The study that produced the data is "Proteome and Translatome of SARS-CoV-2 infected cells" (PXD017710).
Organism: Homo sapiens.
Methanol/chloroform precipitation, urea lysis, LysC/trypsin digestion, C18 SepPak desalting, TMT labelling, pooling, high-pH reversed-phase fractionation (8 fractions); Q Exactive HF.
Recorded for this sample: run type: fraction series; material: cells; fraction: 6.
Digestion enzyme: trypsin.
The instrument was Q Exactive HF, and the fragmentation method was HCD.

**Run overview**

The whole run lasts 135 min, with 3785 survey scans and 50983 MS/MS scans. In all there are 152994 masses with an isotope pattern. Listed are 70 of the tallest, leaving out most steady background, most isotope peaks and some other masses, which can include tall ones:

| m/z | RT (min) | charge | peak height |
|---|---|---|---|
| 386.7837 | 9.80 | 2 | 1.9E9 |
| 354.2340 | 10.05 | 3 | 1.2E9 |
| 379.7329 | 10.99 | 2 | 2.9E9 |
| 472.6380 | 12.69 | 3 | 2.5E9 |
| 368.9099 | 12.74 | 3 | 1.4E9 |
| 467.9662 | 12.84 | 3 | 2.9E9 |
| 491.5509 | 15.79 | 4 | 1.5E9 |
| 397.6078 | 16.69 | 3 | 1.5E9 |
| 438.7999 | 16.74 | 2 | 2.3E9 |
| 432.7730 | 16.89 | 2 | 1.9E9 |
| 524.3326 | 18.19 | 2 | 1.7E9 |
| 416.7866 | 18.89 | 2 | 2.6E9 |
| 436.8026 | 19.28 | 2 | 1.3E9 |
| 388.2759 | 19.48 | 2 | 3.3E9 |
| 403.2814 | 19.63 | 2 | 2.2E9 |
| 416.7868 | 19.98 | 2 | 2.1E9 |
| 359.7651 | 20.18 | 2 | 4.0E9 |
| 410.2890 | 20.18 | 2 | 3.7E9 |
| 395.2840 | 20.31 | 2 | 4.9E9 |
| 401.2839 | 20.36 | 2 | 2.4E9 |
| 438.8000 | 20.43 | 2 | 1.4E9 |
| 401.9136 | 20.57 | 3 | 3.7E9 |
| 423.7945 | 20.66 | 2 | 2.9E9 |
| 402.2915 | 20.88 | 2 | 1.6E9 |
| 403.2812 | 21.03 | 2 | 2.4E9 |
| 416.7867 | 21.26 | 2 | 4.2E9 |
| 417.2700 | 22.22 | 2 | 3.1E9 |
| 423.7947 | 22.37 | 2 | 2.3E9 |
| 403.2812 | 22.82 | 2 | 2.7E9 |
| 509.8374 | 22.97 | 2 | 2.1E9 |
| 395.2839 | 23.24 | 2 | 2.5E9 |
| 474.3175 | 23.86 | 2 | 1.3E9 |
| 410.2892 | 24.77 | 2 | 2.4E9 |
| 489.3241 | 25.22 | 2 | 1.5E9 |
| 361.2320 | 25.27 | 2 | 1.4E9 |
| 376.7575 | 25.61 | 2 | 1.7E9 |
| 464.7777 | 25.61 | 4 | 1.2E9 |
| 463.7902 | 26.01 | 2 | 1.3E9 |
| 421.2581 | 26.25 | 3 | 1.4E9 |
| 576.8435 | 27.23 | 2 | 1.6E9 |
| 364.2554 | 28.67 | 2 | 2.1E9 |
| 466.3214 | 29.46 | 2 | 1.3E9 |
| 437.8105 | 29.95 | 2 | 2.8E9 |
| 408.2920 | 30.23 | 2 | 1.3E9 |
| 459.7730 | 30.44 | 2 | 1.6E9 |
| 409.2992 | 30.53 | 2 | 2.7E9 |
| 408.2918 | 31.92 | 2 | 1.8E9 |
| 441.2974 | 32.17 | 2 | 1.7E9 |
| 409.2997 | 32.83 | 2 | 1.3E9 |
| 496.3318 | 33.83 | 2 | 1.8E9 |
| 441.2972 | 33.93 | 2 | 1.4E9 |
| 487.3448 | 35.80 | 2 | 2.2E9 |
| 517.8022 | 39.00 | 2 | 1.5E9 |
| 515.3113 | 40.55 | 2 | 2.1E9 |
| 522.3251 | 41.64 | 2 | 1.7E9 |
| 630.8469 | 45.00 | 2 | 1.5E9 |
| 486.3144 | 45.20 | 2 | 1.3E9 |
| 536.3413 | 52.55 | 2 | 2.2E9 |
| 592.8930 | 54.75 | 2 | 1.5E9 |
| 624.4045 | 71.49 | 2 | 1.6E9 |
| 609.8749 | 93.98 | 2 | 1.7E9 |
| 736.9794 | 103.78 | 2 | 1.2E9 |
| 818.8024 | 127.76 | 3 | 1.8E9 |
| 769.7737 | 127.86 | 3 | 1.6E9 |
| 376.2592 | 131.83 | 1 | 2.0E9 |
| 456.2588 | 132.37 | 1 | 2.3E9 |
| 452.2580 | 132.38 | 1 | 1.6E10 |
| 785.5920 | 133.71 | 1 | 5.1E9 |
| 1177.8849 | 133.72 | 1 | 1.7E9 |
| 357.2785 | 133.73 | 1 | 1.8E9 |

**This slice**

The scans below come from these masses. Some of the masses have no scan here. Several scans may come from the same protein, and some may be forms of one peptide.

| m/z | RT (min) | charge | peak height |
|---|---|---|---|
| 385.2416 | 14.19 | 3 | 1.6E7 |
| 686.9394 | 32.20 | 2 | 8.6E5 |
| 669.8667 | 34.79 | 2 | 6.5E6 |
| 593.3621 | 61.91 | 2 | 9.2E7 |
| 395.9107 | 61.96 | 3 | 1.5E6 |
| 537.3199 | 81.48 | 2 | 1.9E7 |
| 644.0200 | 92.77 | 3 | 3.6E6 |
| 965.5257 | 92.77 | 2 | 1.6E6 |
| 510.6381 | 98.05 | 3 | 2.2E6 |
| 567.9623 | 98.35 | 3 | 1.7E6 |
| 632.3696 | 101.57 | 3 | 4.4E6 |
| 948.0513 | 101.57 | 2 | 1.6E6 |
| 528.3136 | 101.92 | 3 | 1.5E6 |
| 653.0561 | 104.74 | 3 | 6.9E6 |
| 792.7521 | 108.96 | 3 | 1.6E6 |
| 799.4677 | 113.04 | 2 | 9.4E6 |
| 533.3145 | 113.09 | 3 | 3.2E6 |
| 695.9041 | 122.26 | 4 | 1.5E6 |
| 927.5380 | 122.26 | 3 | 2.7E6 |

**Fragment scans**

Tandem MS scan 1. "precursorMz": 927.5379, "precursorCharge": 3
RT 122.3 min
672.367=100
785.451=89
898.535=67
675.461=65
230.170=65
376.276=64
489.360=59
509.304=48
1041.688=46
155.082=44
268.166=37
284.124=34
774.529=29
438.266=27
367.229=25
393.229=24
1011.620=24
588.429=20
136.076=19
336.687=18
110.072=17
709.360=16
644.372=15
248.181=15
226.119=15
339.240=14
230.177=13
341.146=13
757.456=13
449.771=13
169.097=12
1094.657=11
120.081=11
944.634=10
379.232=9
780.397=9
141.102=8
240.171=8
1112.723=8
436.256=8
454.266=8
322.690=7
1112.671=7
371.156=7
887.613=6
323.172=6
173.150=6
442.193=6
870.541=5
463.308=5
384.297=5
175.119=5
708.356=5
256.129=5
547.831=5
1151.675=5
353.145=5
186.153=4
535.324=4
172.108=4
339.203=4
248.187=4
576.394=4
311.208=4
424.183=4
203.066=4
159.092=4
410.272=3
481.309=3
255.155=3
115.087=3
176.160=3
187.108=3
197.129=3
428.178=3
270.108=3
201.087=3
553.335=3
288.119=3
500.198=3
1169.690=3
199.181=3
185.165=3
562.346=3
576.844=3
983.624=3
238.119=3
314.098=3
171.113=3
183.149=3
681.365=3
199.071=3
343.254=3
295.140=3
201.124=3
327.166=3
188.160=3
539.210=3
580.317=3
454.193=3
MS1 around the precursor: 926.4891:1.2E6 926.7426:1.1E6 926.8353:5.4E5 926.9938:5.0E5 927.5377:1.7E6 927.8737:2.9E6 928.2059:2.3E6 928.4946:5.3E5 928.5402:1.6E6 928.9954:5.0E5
Candidate: [TMT6plex]-HAAYILLTGPADSEAPGLVSVIK[TMT6plex]
How sure: almost certain, 99%
Other contenders: none
From: Protein FAM234A (FAM234A, Q9H0X4)
Fragment matches: 672.367 b4 | 785.451 b5 | 898.535 b6 | 675.461 y4 | 230.170 whole tag | 376.276 y1 | 489.360 y2 | 509.304 b3 | 1041.688 y8 | 155.082 GP internal | 268.166 PGL internal | 284.124 PAD internal | 774.529 y5 | 438.266 b2 | 367.229 b1 | 393.229 b5^2+ | 1011.620 b7 | 588.429 y3 | 136.076 imm(Y) | 336.687 b4^2+ | 110.072 imm(H) | 644.372 a4 | 226.119 GPA internal | 341.146 GPAD internal | 757.456 a5 | 449.771 b6^2+ | 169.097 PA internal | 1094.657 b8-18 | 944.634 y7 | 141.102 PA-28 internal | 1112.723 y9 | 454.266 PGLVS internal | 1112.671 b8 | 371.156 PADS internal | 887.613 y6 | 870.541 a6 | 256.129 TGP internal | 547.831 b8-18^2+ | 1151.675 b9-18 | 339.203 APGL internal | 203.066 DS internal | 410.272 a2 | 481.309 a3 | 255.155 b3^2+ | 187.108 VS internal | 270.108 SEA-18 internal | 201.087 EA internal | 553.335 PGLVSV internal | 288.119 SEA internal | 500.198 PADSE internal | 1169.690 b9 | 983.624 a7 | 238.119 TGP-18 internal | 171.113 GL internal | 327.166 TGPA internal

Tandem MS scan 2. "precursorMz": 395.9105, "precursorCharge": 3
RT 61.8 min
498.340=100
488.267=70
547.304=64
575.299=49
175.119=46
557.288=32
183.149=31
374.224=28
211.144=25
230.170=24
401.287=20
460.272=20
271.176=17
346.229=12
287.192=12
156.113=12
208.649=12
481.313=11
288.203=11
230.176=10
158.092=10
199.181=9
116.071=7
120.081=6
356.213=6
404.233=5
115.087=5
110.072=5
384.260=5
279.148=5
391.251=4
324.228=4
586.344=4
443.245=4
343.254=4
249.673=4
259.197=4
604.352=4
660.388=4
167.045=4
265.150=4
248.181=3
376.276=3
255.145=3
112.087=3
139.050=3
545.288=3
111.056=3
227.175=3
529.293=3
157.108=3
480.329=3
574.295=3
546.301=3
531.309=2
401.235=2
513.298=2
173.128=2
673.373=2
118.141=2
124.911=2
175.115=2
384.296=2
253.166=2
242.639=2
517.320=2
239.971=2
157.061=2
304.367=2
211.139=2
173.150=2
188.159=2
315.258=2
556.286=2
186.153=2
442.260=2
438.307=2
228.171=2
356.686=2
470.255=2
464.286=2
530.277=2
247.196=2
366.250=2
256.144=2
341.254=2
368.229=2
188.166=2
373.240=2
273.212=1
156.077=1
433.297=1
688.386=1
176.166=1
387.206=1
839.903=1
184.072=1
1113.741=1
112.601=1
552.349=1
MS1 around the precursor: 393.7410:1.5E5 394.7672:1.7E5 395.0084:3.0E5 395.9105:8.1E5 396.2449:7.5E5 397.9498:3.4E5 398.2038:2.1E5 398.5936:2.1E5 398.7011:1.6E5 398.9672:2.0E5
Candidate: [TMT6plex]-GSNSLPLLR
How sure: almost certain, 99%
Other contenders: none
From: Transmembrane protein 33 (TMEM33, P57088)
Fragment matches: 498.340 y4 | 488.267 b3 | 547.304 a4 | 575.299 b4 | 175.119 y1 | 557.288 b4-18 | 183.149 LP-28 internal | 374.224 b2 | 211.144 LP internal | 230.170 whole tag | 401.287 y3 | 460.272 a3 | 271.176 y2-17 | 346.229 a2 | 287.192 b1 | 481.313 y4-17 | 288.203 y2 | 158.092 y1-17 | 199.181 LL-28 internal | 356.213 b2-18 | 384.260 y3-17 | 324.228 LPL internal | 249.673 y4^2+ | 259.197 a1 | 660.388 a5 | 112.087 imm(R-17) | 227.175 LL internal | 157.108 y1-18 | 480.329 y4-18 | 470.255 b3-18 | 688.386 b5

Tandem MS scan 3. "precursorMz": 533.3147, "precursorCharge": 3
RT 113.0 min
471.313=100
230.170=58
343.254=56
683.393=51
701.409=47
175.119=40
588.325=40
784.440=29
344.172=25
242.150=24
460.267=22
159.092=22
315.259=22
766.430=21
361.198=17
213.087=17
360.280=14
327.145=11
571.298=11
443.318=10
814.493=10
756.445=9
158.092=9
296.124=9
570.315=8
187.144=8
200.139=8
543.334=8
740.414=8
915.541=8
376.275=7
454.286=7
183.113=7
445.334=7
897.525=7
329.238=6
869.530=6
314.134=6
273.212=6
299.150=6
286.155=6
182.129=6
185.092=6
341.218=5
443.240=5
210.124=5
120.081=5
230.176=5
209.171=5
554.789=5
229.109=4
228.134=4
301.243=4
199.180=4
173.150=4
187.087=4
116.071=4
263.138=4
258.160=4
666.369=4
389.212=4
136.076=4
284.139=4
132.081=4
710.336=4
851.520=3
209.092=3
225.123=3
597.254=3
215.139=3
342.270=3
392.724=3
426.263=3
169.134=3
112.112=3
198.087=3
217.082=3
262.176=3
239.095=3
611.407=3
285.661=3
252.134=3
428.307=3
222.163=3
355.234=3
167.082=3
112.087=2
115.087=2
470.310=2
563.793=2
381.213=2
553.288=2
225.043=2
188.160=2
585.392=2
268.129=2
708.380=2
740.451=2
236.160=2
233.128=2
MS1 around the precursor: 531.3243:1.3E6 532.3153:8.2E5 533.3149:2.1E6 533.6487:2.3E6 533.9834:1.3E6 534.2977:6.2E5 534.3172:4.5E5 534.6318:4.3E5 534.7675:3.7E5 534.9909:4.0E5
Candidate: [TMT6plex]-IQPDTIIQVWR
How sure: almost certain, 99%
Other contenders: none
From: Beta-hexosaminidase subunit alpha (HEXA, P06865)
Fragment matches: 471.313 b2 | 230.170 whole tag | 343.254 b1 | 683.393 b4 | 701.409 y5 | 175.119 y1 | 588.325 y4 | 784.440 b5 | 344.172 y2-17 | 242.150 IQ internal | 460.267 y3 | 159.092 imm(W) | 315.259 a1 | 766.430 b5-18 | 361.198 y2 | 213.087 PD internal | 571.298 y4-17 | 443.318 a2 | 814.493 y6 | 756.445 a5 | 158.092 y1-17 | 296.124 PDT-18 internal | 570.315 y4-18 | 187.144 TI-28 internal | 200.139 QV-28 internal | 915.541 y7 | 454.286 b2-17 | 897.525 b6 | 869.530 a6 | 314.134 PDT internal | 286.155 y4-17^2+ | 185.092 PD-28 internal | 341.218 IQV internal | 443.240 y3-17 | 228.134 QV internal | 666.369 b4-17 | 215.139 TI internal | 217.082 DT internal | 355.234 IIQ internal | 112.087 imm(R-17)

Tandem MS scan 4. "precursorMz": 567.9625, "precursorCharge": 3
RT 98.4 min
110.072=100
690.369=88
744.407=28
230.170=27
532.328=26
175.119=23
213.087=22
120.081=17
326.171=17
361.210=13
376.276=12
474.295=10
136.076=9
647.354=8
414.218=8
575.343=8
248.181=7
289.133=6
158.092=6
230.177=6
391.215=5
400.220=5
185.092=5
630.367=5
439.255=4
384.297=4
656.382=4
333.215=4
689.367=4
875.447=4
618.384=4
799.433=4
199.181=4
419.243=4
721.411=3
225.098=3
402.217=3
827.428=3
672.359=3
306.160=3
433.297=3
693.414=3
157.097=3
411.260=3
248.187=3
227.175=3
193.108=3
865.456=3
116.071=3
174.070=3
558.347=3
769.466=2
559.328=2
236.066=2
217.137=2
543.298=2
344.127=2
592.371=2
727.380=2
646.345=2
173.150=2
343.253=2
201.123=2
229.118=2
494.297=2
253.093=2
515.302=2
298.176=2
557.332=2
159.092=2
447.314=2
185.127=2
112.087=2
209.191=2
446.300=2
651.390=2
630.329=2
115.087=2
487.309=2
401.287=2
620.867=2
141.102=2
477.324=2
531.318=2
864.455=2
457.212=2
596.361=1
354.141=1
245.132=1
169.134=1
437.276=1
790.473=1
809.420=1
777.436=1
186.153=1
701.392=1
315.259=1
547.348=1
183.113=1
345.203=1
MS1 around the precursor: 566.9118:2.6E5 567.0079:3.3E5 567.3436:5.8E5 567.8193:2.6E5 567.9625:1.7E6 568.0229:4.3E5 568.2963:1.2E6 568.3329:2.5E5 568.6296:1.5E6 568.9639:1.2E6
Candidate: [TMT6plex]-MLTDHMPDILMR
How sure: almost certain, 99%
Other contenders: none
From: Diacylglycerol lipase-beta (DAGLB, Q8NCG7)
Fragment matches: 110.072 imm(H) | 690.369 b4 | 744.407 y6 | 230.170 whole tag | 532.328 y4 | 175.119 y1 | 213.087 PD internal | 326.171 PDI internal | 361.210 b1 | 474.295 b2 | 647.354 y5 | 414.218 b5^2+ | 575.343 b3 | 289.133 y2-17 | 158.092 y1-17 | 185.092 PD-28 internal | 439.255 PDIL internal | 333.215 a1 | 875.447 y7 | 799.433 a5 | 199.181 IL-28 internal | 419.243 y3 | 225.098 DH-28 internal | 402.217 y3-17 | 827.428 b5 | 672.359 b4-18 | 306.160 y2 | 227.175 IL internal | 217.137 LM-28 internal | 344.127 MPD internal | 727.380 y6-17 | 201.123 DI-28 internal | 229.118 DI internal | 253.093 DH internal | 515.302 y4-17 | 557.332 b3-18 | 112.087 imm(R-17) | 446.300 a2 | 630.329 y5-17 | 457.212 MPDI internal | 354.141 TDH internal | 245.132 LM internal | 809.420 b5-18 | 547.348 a3

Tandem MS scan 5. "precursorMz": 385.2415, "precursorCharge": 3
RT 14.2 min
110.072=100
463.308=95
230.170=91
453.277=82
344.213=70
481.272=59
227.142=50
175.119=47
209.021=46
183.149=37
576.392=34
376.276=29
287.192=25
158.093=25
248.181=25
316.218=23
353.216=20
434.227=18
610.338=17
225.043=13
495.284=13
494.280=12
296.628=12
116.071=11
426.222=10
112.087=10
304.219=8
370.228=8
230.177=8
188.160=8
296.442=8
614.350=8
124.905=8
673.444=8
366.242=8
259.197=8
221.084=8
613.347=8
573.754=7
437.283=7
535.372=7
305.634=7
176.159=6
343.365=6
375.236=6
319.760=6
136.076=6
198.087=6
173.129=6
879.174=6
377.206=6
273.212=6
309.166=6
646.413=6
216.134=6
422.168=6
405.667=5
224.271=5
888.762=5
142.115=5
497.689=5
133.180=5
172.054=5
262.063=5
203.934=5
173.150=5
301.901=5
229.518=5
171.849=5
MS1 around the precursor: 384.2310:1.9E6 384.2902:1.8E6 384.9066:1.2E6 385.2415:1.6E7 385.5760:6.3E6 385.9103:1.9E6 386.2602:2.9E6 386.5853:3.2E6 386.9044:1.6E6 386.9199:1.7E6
Candidate: [TMT6plex]-GGHPLSK[TMT6plex]
How sure: almost certain, 98%
Other contenders: none
From: Copper chaperone for superoxide dismutase (CCS, O14618)
Fragment matches: 110.072 imm(H) | 463.308 y2 | 230.170 whole tag | 453.277 a3 | 344.213 b2 | 481.272 b3 | 576.392 y3 | 376.276 y1 | 287.192 b1 | 316.218 a2 | 673.444 y4 | 259.197 a1

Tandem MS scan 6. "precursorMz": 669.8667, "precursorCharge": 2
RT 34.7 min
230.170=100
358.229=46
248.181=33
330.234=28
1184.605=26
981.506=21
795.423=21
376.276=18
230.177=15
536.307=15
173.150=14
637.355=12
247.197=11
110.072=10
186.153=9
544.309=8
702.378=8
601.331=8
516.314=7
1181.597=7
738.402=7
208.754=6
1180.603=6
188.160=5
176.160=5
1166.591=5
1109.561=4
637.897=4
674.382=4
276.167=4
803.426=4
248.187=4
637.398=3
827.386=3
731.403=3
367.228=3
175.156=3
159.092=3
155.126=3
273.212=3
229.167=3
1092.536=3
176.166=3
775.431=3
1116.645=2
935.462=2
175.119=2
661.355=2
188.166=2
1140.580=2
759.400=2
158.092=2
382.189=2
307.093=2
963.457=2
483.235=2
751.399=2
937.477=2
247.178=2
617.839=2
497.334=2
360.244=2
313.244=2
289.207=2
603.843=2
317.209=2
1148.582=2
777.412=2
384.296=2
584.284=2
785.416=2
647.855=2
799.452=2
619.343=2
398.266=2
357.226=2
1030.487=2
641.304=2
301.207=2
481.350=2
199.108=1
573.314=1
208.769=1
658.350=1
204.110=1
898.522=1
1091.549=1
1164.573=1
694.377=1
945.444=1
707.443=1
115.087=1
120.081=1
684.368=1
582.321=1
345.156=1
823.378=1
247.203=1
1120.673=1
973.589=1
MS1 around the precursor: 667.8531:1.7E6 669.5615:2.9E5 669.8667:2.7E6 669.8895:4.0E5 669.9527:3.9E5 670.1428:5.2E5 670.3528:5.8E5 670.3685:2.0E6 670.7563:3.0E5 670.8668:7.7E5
Candidate: [TMT6plex]-QWGTTC[Carbamidomethyl]K[TMT6plex]
How sure: almost certain, 99%
Other contenders: none
From: Bifunctional 3'-phosphoadenosine 5'-phosphosulfate synthase 1 (PAPSS1, O43252)
Fragment matches: 230.170 whole tag | 358.229 b1 | 330.234 a1 | 981.506 y6 | 795.423 y5 | 376.276 y1 | 536.307 y2 | 637.355 y3 | 544.309 b2 | 702.378 b4 | 601.331 b3 | 516.314 a2 | 738.402 y4 | 674.382 a4 | 803.426 b5 | 159.092 imm(W) | 775.431 a5 | 935.462 a6 | 661.355 p-17^2+ | 963.457 b6 | 777.412 y5-18 | 785.416 b5-18 | 619.343 y3-18 | 945.444 b6-18 | 684.368 b4-18 | 345.156 WGT internal

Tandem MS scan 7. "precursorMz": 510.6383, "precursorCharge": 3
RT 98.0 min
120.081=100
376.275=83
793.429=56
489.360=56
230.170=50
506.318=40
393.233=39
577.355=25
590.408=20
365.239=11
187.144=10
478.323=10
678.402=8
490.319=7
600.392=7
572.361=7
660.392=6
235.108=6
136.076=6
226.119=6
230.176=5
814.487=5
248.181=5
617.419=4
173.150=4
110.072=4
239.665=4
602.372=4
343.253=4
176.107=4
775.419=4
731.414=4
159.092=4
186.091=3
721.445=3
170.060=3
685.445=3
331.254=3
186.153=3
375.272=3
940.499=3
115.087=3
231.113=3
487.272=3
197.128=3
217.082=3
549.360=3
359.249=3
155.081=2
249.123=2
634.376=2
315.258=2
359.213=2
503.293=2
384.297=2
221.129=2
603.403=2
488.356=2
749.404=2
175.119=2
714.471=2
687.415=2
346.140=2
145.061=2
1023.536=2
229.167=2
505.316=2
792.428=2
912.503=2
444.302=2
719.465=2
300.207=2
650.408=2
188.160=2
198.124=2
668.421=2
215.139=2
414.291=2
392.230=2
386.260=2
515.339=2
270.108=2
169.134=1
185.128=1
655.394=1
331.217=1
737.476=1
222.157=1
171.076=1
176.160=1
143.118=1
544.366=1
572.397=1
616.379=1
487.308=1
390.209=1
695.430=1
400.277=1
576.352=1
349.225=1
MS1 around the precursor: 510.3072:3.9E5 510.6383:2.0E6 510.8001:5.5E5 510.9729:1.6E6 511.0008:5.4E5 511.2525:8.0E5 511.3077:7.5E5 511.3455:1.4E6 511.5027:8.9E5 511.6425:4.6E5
Candidate: [TMT6plex]-YIATDFTLK[TMT6plex]
How sure: almost certain, 99%
Other contenders: none
From: Nardilysin (NRDC, O43847)
Fragment matches: 120.081 imm(F) | 376.275 y1 | 793.429 b5 | 489.360 y2 | 230.170 whole tag | 506.318 b2 | 393.233 b1 | 577.355 b3 | 590.408 y3 | 365.239 a1 | 187.144 TL-28 internal | 478.323 a2 | 678.402 b4 | 660.392 b4-18 | 136.076 imm(Y) | 775.419 b5-18 | 940.499 b6 | 231.113 FT-18 internal | 197.128 TL-18 internal | 217.082 TD internal | 549.360 a3 | 359.249 y1-17 | 249.123 FT internal | 221.129 FT-28 internal | 1023.536 b7-18 | 912.503 a6 | 719.465 y4-18 | 650.408 a4 | 215.139 TL internal | 185.128 IA internal | 737.476 y4 | 572.397 y3-18
Probably mixed in: [TMT6plex]-ALTSEIALLQSR (3+, m/z 510.97): 175.119 y1 | 390.209 y3 | 414.291 b2 | 503.293 y4 | 515.339 b3 | 602.372 b4 | 616.379 y5 | 687.415 y6 | 731.414 b5

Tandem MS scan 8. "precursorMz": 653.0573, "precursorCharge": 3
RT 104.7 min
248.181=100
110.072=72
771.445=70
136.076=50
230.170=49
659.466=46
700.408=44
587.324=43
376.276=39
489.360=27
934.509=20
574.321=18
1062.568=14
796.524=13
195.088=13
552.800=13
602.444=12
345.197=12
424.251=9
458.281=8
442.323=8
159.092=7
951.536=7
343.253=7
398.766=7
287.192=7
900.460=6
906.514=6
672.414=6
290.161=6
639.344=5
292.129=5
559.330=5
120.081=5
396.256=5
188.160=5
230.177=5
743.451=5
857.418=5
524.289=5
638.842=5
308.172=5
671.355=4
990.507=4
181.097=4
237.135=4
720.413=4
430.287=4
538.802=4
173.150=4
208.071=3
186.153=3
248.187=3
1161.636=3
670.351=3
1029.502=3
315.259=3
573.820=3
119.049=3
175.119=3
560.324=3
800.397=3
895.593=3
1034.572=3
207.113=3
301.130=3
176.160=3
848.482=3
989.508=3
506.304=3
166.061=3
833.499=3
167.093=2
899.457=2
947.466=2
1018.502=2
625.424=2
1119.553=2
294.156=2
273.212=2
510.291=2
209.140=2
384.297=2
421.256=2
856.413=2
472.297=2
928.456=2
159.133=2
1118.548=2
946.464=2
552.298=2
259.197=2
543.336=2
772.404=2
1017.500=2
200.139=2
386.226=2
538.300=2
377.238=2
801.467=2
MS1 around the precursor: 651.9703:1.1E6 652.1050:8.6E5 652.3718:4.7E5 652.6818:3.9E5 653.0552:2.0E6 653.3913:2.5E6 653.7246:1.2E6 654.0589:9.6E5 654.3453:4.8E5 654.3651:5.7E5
Candidate: [TMT6plex]-DLELAYQVHGLLK[TMT6plex]
How sure: almost certain, 99%
Other contenders: none
From: Small ribosomal subunit protein mS39 (PTCD3, Q96EY7)
Fragment matches: 110.072 imm(H) | 771.445 b5 | 136.076 imm(Y) | 230.170 whole tag | 659.466 y4 | 700.408 b4 | 587.324 b3 | 376.276 y1 | 489.360 y2 | 934.509 b6 | 1062.568 b7 | 796.524 y5 | 195.088 HG internal | 602.444 y3 | 345.197 b1 | 458.281 b2 | 398.766 y5^2+ | 906.514 a6 | 672.414 a4 | 292.129 YQ internal | 559.330 a3 | 743.451 a5 | 308.172 HGL internal | 237.135 VH internal | 430.287 a2 | 1161.636 b8 | 895.593 y6 | 1034.572 a7 | 167.093 HG-28 internal | 294.156 VHG internal | 209.140 VH-28 internal | 421.256 HGLL internal

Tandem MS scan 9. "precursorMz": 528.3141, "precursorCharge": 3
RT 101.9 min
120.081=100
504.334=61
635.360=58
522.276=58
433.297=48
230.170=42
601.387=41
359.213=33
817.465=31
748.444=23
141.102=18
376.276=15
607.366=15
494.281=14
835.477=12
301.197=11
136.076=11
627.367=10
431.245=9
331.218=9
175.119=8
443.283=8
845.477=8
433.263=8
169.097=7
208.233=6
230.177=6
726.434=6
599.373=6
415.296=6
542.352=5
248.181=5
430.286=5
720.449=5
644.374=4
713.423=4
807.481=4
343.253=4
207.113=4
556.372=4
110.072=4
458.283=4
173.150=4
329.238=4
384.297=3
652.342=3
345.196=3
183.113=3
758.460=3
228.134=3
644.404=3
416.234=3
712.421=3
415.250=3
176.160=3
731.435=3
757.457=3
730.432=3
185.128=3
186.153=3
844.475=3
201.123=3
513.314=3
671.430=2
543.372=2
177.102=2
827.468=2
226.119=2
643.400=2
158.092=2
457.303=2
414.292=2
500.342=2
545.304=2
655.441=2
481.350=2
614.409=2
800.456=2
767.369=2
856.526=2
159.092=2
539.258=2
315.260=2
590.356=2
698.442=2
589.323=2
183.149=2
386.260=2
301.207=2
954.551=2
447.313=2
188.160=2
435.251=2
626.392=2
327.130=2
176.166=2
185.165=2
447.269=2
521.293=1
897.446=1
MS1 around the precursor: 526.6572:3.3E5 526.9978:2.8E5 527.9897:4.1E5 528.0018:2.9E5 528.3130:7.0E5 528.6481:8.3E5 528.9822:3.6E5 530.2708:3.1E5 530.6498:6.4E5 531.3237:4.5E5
Candidate: [TMT6plex]-EYLLSFPAGK[TMT6plex]
How sure: almost certain, 99%
Other contenders: none
From: Vam6/Vps39-like protein (VPS39, Q96JC1)
Fragment matches: 120.081 imm(F) | 504.334 y3 | 635.360 b3 | 522.276 b2 | 433.297 y2 | 230.170 whole tag | 601.387 y4 | 359.213 b1 | 817.465 b5-18 | 748.444 b4 | 141.102 PA-28 internal | 376.276 y1 | 607.366 a3 | 494.281 a2 | 835.477 b5 | 301.197 y4^2+ | 136.076 imm(Y) | 331.218 a1 | 169.097 PA internal | 720.449 a4 | 807.481 a5 | 183.113 LS-18 internal | 731.435 y5-17 | 730.432 b4-18 | 201.123 LS internal | 226.119 PAG internal

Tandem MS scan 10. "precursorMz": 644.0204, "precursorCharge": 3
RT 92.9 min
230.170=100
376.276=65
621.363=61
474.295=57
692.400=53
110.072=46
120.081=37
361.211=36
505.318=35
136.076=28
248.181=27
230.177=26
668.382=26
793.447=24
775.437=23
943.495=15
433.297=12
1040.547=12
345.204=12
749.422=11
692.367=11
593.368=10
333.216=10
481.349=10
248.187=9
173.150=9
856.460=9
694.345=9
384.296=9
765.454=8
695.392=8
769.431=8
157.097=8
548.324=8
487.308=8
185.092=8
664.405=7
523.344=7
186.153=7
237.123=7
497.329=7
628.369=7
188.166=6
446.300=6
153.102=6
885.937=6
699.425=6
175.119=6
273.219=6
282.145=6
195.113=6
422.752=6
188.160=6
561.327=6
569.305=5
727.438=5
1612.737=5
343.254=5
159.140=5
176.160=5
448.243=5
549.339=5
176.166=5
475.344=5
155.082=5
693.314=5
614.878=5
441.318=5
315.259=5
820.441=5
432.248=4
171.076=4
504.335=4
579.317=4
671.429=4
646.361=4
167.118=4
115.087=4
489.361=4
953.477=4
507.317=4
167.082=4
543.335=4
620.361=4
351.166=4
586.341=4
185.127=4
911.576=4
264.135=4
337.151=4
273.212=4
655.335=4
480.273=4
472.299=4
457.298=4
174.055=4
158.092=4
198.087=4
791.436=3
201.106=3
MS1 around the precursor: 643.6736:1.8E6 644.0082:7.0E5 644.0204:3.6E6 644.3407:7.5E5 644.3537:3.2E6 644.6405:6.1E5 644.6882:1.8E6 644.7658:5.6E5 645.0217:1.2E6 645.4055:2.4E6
Candidate: [TMT6plex]-MLFATPPSSTYEK[TMT6plex]
How sure: almost certain, 99%
Other contenders: none
From: Regulator of microtubule dynamics protein 1 (RMDN1, Q96DB5)
Fragment matches: 230.170 whole tag | 376.276 y1 | 621.363 b3 | 474.295 b2 | 692.400 b4 | 120.081 imm(F) | 361.211 b1 | 505.318 y2 | 136.076 imm(Y) | 668.382 y3 | 793.447 b5 | 775.437 b5-18 | 943.495 y6 | 1040.547 y7 | 593.368 a3 | 333.216 a1 | 856.460 y5 | 765.454 a5 | 769.431 y4 | 157.097 PS-28 internal | 487.308 y2-18 | 185.092 PS internal | 664.405 a4 | 446.300 a2 | 282.145 PPS internal | 195.113 PP internal | 569.305 y8^2+ | 167.118 PP-28 internal | 167.082 PS-18 internal | 264.135 PPS-18 internal

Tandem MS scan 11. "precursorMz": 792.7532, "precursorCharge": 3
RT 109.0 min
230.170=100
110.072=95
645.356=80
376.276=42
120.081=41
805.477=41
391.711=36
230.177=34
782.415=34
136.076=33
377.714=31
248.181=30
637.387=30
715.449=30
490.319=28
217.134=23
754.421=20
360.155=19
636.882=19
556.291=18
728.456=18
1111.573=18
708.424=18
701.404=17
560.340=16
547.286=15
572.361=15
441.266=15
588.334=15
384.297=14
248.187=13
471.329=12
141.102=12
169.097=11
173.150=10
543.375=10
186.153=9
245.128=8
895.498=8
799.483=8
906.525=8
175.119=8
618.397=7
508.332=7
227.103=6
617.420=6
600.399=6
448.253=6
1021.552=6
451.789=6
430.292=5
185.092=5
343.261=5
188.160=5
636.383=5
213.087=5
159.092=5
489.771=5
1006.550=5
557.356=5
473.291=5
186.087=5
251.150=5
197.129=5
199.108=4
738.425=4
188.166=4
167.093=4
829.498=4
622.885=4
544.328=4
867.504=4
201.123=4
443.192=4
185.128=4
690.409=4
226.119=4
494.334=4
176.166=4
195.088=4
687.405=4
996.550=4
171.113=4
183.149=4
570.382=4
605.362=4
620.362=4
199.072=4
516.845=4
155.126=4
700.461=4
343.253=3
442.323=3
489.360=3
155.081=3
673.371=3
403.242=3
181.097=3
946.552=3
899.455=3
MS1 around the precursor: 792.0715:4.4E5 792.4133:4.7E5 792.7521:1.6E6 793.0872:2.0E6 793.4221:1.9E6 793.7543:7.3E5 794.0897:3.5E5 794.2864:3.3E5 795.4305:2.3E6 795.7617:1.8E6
Candidate: [TMT6plex]-PNFGHLTDPFDTPAFNK[TMT6plex]
How sure: almost certain, 99%
Other contenders: none
From: Nardilysin (NRDC, O43847)
Fragment matches: 230.170 whole tag | 110.072 imm(H) | 645.356 b4 | 376.276 y1 | 120.081 imm(F) | 805.477 y5 | 391.711 b5^2+ | 782.415 b5 | 637.387 y3 | 490.319 y2 | 217.134 PF-28 internal | 754.421 a5 | 360.155 DPF internal | 556.291 b8^2+ | 1111.573 b8 | 708.424 y4 | 560.340 a3 | 547.286 b8-18^2+ | 441.266 b2 | 588.334 b3 | 141.102 PA-28 internal | 169.097 PA internal | 245.128 PF internal | 895.498 b6 | 906.525 y6 | 448.253 b6^2+ | 1021.552 y7 | 185.092 DP-28 internal | 213.087 DP internal | 489.771 b7-18^2+ | 473.291 y2-17 | 251.150 HL internal | 199.108 TP internal | 167.093 GH-28 internal | 867.504 a6 | 690.409 y4-18 | 195.088 GH internal | 996.550 b7 | 171.113 TP-28 internal | 620.362 y3-17 | 403.242 y5^2+ | 181.097 TP-18 internal

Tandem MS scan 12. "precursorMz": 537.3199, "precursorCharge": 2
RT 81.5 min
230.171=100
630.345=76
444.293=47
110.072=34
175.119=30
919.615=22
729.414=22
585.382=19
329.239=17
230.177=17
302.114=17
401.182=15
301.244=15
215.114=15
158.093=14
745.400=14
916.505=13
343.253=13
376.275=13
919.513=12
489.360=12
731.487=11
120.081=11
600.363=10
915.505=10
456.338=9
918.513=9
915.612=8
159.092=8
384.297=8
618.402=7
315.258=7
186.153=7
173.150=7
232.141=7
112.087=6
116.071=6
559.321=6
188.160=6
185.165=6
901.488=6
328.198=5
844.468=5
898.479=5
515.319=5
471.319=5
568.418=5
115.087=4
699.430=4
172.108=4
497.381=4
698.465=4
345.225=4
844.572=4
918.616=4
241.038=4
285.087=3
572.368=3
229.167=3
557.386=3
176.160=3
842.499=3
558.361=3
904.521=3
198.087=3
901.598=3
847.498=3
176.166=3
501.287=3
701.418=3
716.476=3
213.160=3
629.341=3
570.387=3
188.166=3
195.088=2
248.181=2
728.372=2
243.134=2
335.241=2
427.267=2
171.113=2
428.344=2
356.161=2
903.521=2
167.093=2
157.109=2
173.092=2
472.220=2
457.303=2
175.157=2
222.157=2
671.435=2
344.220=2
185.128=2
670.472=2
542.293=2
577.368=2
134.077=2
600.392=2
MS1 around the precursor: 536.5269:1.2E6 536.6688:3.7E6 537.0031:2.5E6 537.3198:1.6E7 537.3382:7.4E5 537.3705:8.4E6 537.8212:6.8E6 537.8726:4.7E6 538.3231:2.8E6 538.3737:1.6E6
Candidate: [TMT6plex]-VWDVIGR
How sure: almost certain, 99%
Other contenders: none
From: Copper chaperone for superoxide dismutase (CCS, O14618)
Fragment matches: 230.171 whole tag | 630.345 b3 | 444.293 y4 | 175.119 y1 | 729.414 b4 | 329.239 b1 | 401.182 WDV internal | 301.244 a1 | 215.114 y2-17 | 158.093 y1-17 | 745.400 y6 | 159.092 imm(W) | 232.141 y2 | 112.087 imm(R-17) | 559.321 y5 | 328.198 y3-17 | 515.319 b2 | 345.225 y3 | 842.499 b5 | 701.418 a4 | 728.372 y6-17 | 427.267 y4-17 | 157.109 y1-18 | 542.293 y5-17

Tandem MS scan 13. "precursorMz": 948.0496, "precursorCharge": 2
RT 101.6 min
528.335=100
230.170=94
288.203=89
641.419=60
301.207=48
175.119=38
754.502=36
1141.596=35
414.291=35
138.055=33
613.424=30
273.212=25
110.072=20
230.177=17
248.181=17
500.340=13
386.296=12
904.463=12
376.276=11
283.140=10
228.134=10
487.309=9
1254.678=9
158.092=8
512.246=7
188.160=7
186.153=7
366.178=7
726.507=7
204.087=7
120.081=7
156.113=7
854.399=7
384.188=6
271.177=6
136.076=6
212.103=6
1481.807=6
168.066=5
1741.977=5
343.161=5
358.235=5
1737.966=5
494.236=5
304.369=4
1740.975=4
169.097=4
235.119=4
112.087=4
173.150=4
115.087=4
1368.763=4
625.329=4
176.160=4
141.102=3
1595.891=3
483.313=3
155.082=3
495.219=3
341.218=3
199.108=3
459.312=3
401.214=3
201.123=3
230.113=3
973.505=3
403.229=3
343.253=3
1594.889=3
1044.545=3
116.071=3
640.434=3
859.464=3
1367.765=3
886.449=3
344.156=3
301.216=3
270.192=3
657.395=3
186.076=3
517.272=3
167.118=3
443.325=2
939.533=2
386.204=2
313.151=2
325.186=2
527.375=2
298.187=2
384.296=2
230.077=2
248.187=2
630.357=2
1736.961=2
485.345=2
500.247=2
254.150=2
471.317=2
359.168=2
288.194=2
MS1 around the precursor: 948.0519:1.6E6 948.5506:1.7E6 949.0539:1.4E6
Candidate: [TMT6plex]-ALNLLPANTQINDIR
How sure: almost certain, 99%
Other contenders: none
From: Vam6/Vps39-like protein (VPS39, Q96JC1)
Fragment matches: 528.335 b3 | 230.170 whole tag | 288.203 y2 | 641.419 b4 | 301.207 b1 | 175.119 y1 | 754.502 b5 | 1141.596 y10 | 414.291 b2 | 613.424 a4 | 273.212 a1 | 500.340 a3 | 386.296 a2 | 283.140 PAN internal | 228.134 LN internal | 1254.678 y11 | 158.092 y1-17 | 512.246 PANTQ internal | 726.507 a5 | 384.188 PANT internal | 271.177 y2-17 | 212.103 TQ-18 internal | 1481.807 y13 | 343.161 IND internal | 169.097 PA internal | 112.087 imm(R-17) | 1368.763 y12 iso1 | 625.329 PANTQI internal | 141.102 PA-28 internal | 1595.891 y14 iso1 | 341.218 LNL internal | 230.113 TQ internal | 973.505 y8 | 403.229 y3 | 1594.889 y14 | 1044.545 y9 | 859.464 y7 | 1367.765 y12 | 344.156 NTQ internal | 270.192 y2-18 | 517.272 y4 | 939.533 p-17^2+ | 386.204 y3-17 | 230.077 ND internal | 630.357 y5 | 500.247 y4-17

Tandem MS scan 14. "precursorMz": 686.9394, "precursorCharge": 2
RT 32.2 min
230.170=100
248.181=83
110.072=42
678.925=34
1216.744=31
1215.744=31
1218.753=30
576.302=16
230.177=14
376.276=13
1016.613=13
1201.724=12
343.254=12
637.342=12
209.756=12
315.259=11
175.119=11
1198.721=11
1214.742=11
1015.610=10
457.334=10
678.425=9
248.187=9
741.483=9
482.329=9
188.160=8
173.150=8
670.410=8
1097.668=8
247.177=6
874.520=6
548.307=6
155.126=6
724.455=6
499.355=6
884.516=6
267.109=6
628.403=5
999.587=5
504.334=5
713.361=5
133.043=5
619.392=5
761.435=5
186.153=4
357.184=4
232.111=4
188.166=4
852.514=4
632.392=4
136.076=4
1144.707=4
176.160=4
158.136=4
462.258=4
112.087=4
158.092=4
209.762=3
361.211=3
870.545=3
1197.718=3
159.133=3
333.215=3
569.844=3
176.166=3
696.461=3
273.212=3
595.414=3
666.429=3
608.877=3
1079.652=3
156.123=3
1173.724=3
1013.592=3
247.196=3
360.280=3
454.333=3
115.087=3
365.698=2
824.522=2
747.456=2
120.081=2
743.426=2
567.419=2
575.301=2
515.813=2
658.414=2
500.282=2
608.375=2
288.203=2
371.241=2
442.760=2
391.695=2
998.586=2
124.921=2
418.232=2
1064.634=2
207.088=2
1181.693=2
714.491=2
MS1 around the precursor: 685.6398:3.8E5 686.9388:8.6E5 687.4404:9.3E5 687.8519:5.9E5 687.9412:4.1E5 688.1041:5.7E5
Candidate: [TMT6plex]-LRLEQQK[TMT6plex]
How sure: highly likely, 90%
Other contenders: none
From: Golgi resident protein GCP60 (ACBD3, Q9H3P7)
Fragment matches: 230.170 whole tag | 376.276 y1 | 343.254 b1 | 315.259 a1 | 678.425 p-17^2+ | 741.483 b4 | 482.329 b2-17 | 874.520 y5 | 724.455 b4-17 | 499.355 b2 | 504.334 y2 | 761.435 y4 | 852.514 b5-17 | 632.392 y3 | 112.087 imm(R-17) | 595.414 b3-17 | 1013.592 y6-17 | 743.426 y4-18 | 515.813 y6^2+ | 371.241 b4^2+

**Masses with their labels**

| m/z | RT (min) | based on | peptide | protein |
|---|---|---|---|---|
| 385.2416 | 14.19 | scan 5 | [TMT6plex]-GGHPLSK[TMT6plex] | CCS |
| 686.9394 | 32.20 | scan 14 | [TMT6plex]-LRLEQQK[TMT6plex] | ACBD3 |
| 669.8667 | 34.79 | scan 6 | [TMT6plex]-QWGTTC[Carbamidomethyl]K[TMT6plex] | PAPSS1 |
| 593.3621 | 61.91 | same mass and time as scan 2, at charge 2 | [TMT6plex]-GSNSLPLLR | TMEM33 |
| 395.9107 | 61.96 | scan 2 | [TMT6plex]-GSNSLPLLR | TMEM33 |
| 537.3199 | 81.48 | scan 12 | [TMT6plex]-VWDVIGR | CCS |
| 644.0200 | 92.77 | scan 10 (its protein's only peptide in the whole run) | [TMT6plex]-MLFATPPSSTYEK[TMT6plex] | RMDN1 (rests on one peptide) |
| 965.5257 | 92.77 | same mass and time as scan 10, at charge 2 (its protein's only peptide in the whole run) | [TMT6plex]-MLFATPPSSTYEK[TMT6plex] | RMDN1 (rests on one peptide) |
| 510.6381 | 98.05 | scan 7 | [TMT6plex]-YIATDFTLK[TMT6plex] | NRDC |
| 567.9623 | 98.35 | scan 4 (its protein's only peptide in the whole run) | [TMT6plex]-MLTDHMPDILMR | DAGLB (rests on one peptide) |
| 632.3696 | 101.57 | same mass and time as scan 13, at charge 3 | [TMT6plex]-ALNLLPANTQINDIR | VPS39 |
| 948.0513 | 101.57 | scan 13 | [TMT6plex]-ALNLLPANTQINDIR | VPS39 |
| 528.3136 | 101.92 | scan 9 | [TMT6plex]-EYLLSFPAGK[TMT6plex] | VPS39 |
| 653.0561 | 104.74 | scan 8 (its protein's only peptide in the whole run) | [TMT6plex]-DLELAYQVHGLLK[TMT6plex] | PTCD3 (rests on one peptide) |
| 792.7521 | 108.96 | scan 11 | [TMT6plex]-PNFGHLTDPFDTPAFNK[TMT6plex] | NRDC |
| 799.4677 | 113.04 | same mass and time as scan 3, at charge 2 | [TMT6plex]-IQPDTIIQVWR | HEXA |
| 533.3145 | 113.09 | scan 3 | [TMT6plex]-IQPDTIIQVWR | HEXA |
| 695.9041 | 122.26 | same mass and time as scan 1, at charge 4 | [TMT6plex]-HAAYILLTGPADSEAPGLVSVIK[TMT6plex] | FAM234A |
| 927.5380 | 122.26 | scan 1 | [TMT6plex]-HAAYILLTGPADSEAPGLVSVIK[TMT6plex] | FAM234A |

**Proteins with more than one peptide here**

- Scans 5 and 12: 2 peptides of Copper chaperone for superoxide dismutase (CCS, O14618). These scans cover residues 190-196 and 210-216 of its 274 residues.
- Scans 7 and 11: 2 peptides of Nardilysin (NRDC, O43847). These scans cover residues 411-427 and 662-670 of its 1151 residues.
- Scans 9 and 13: 2 peptides of Vam6/Vps39-like protein (VPS39, Q96JC1). These scans cover residues 636-645 and 787-801 of its 886 residues.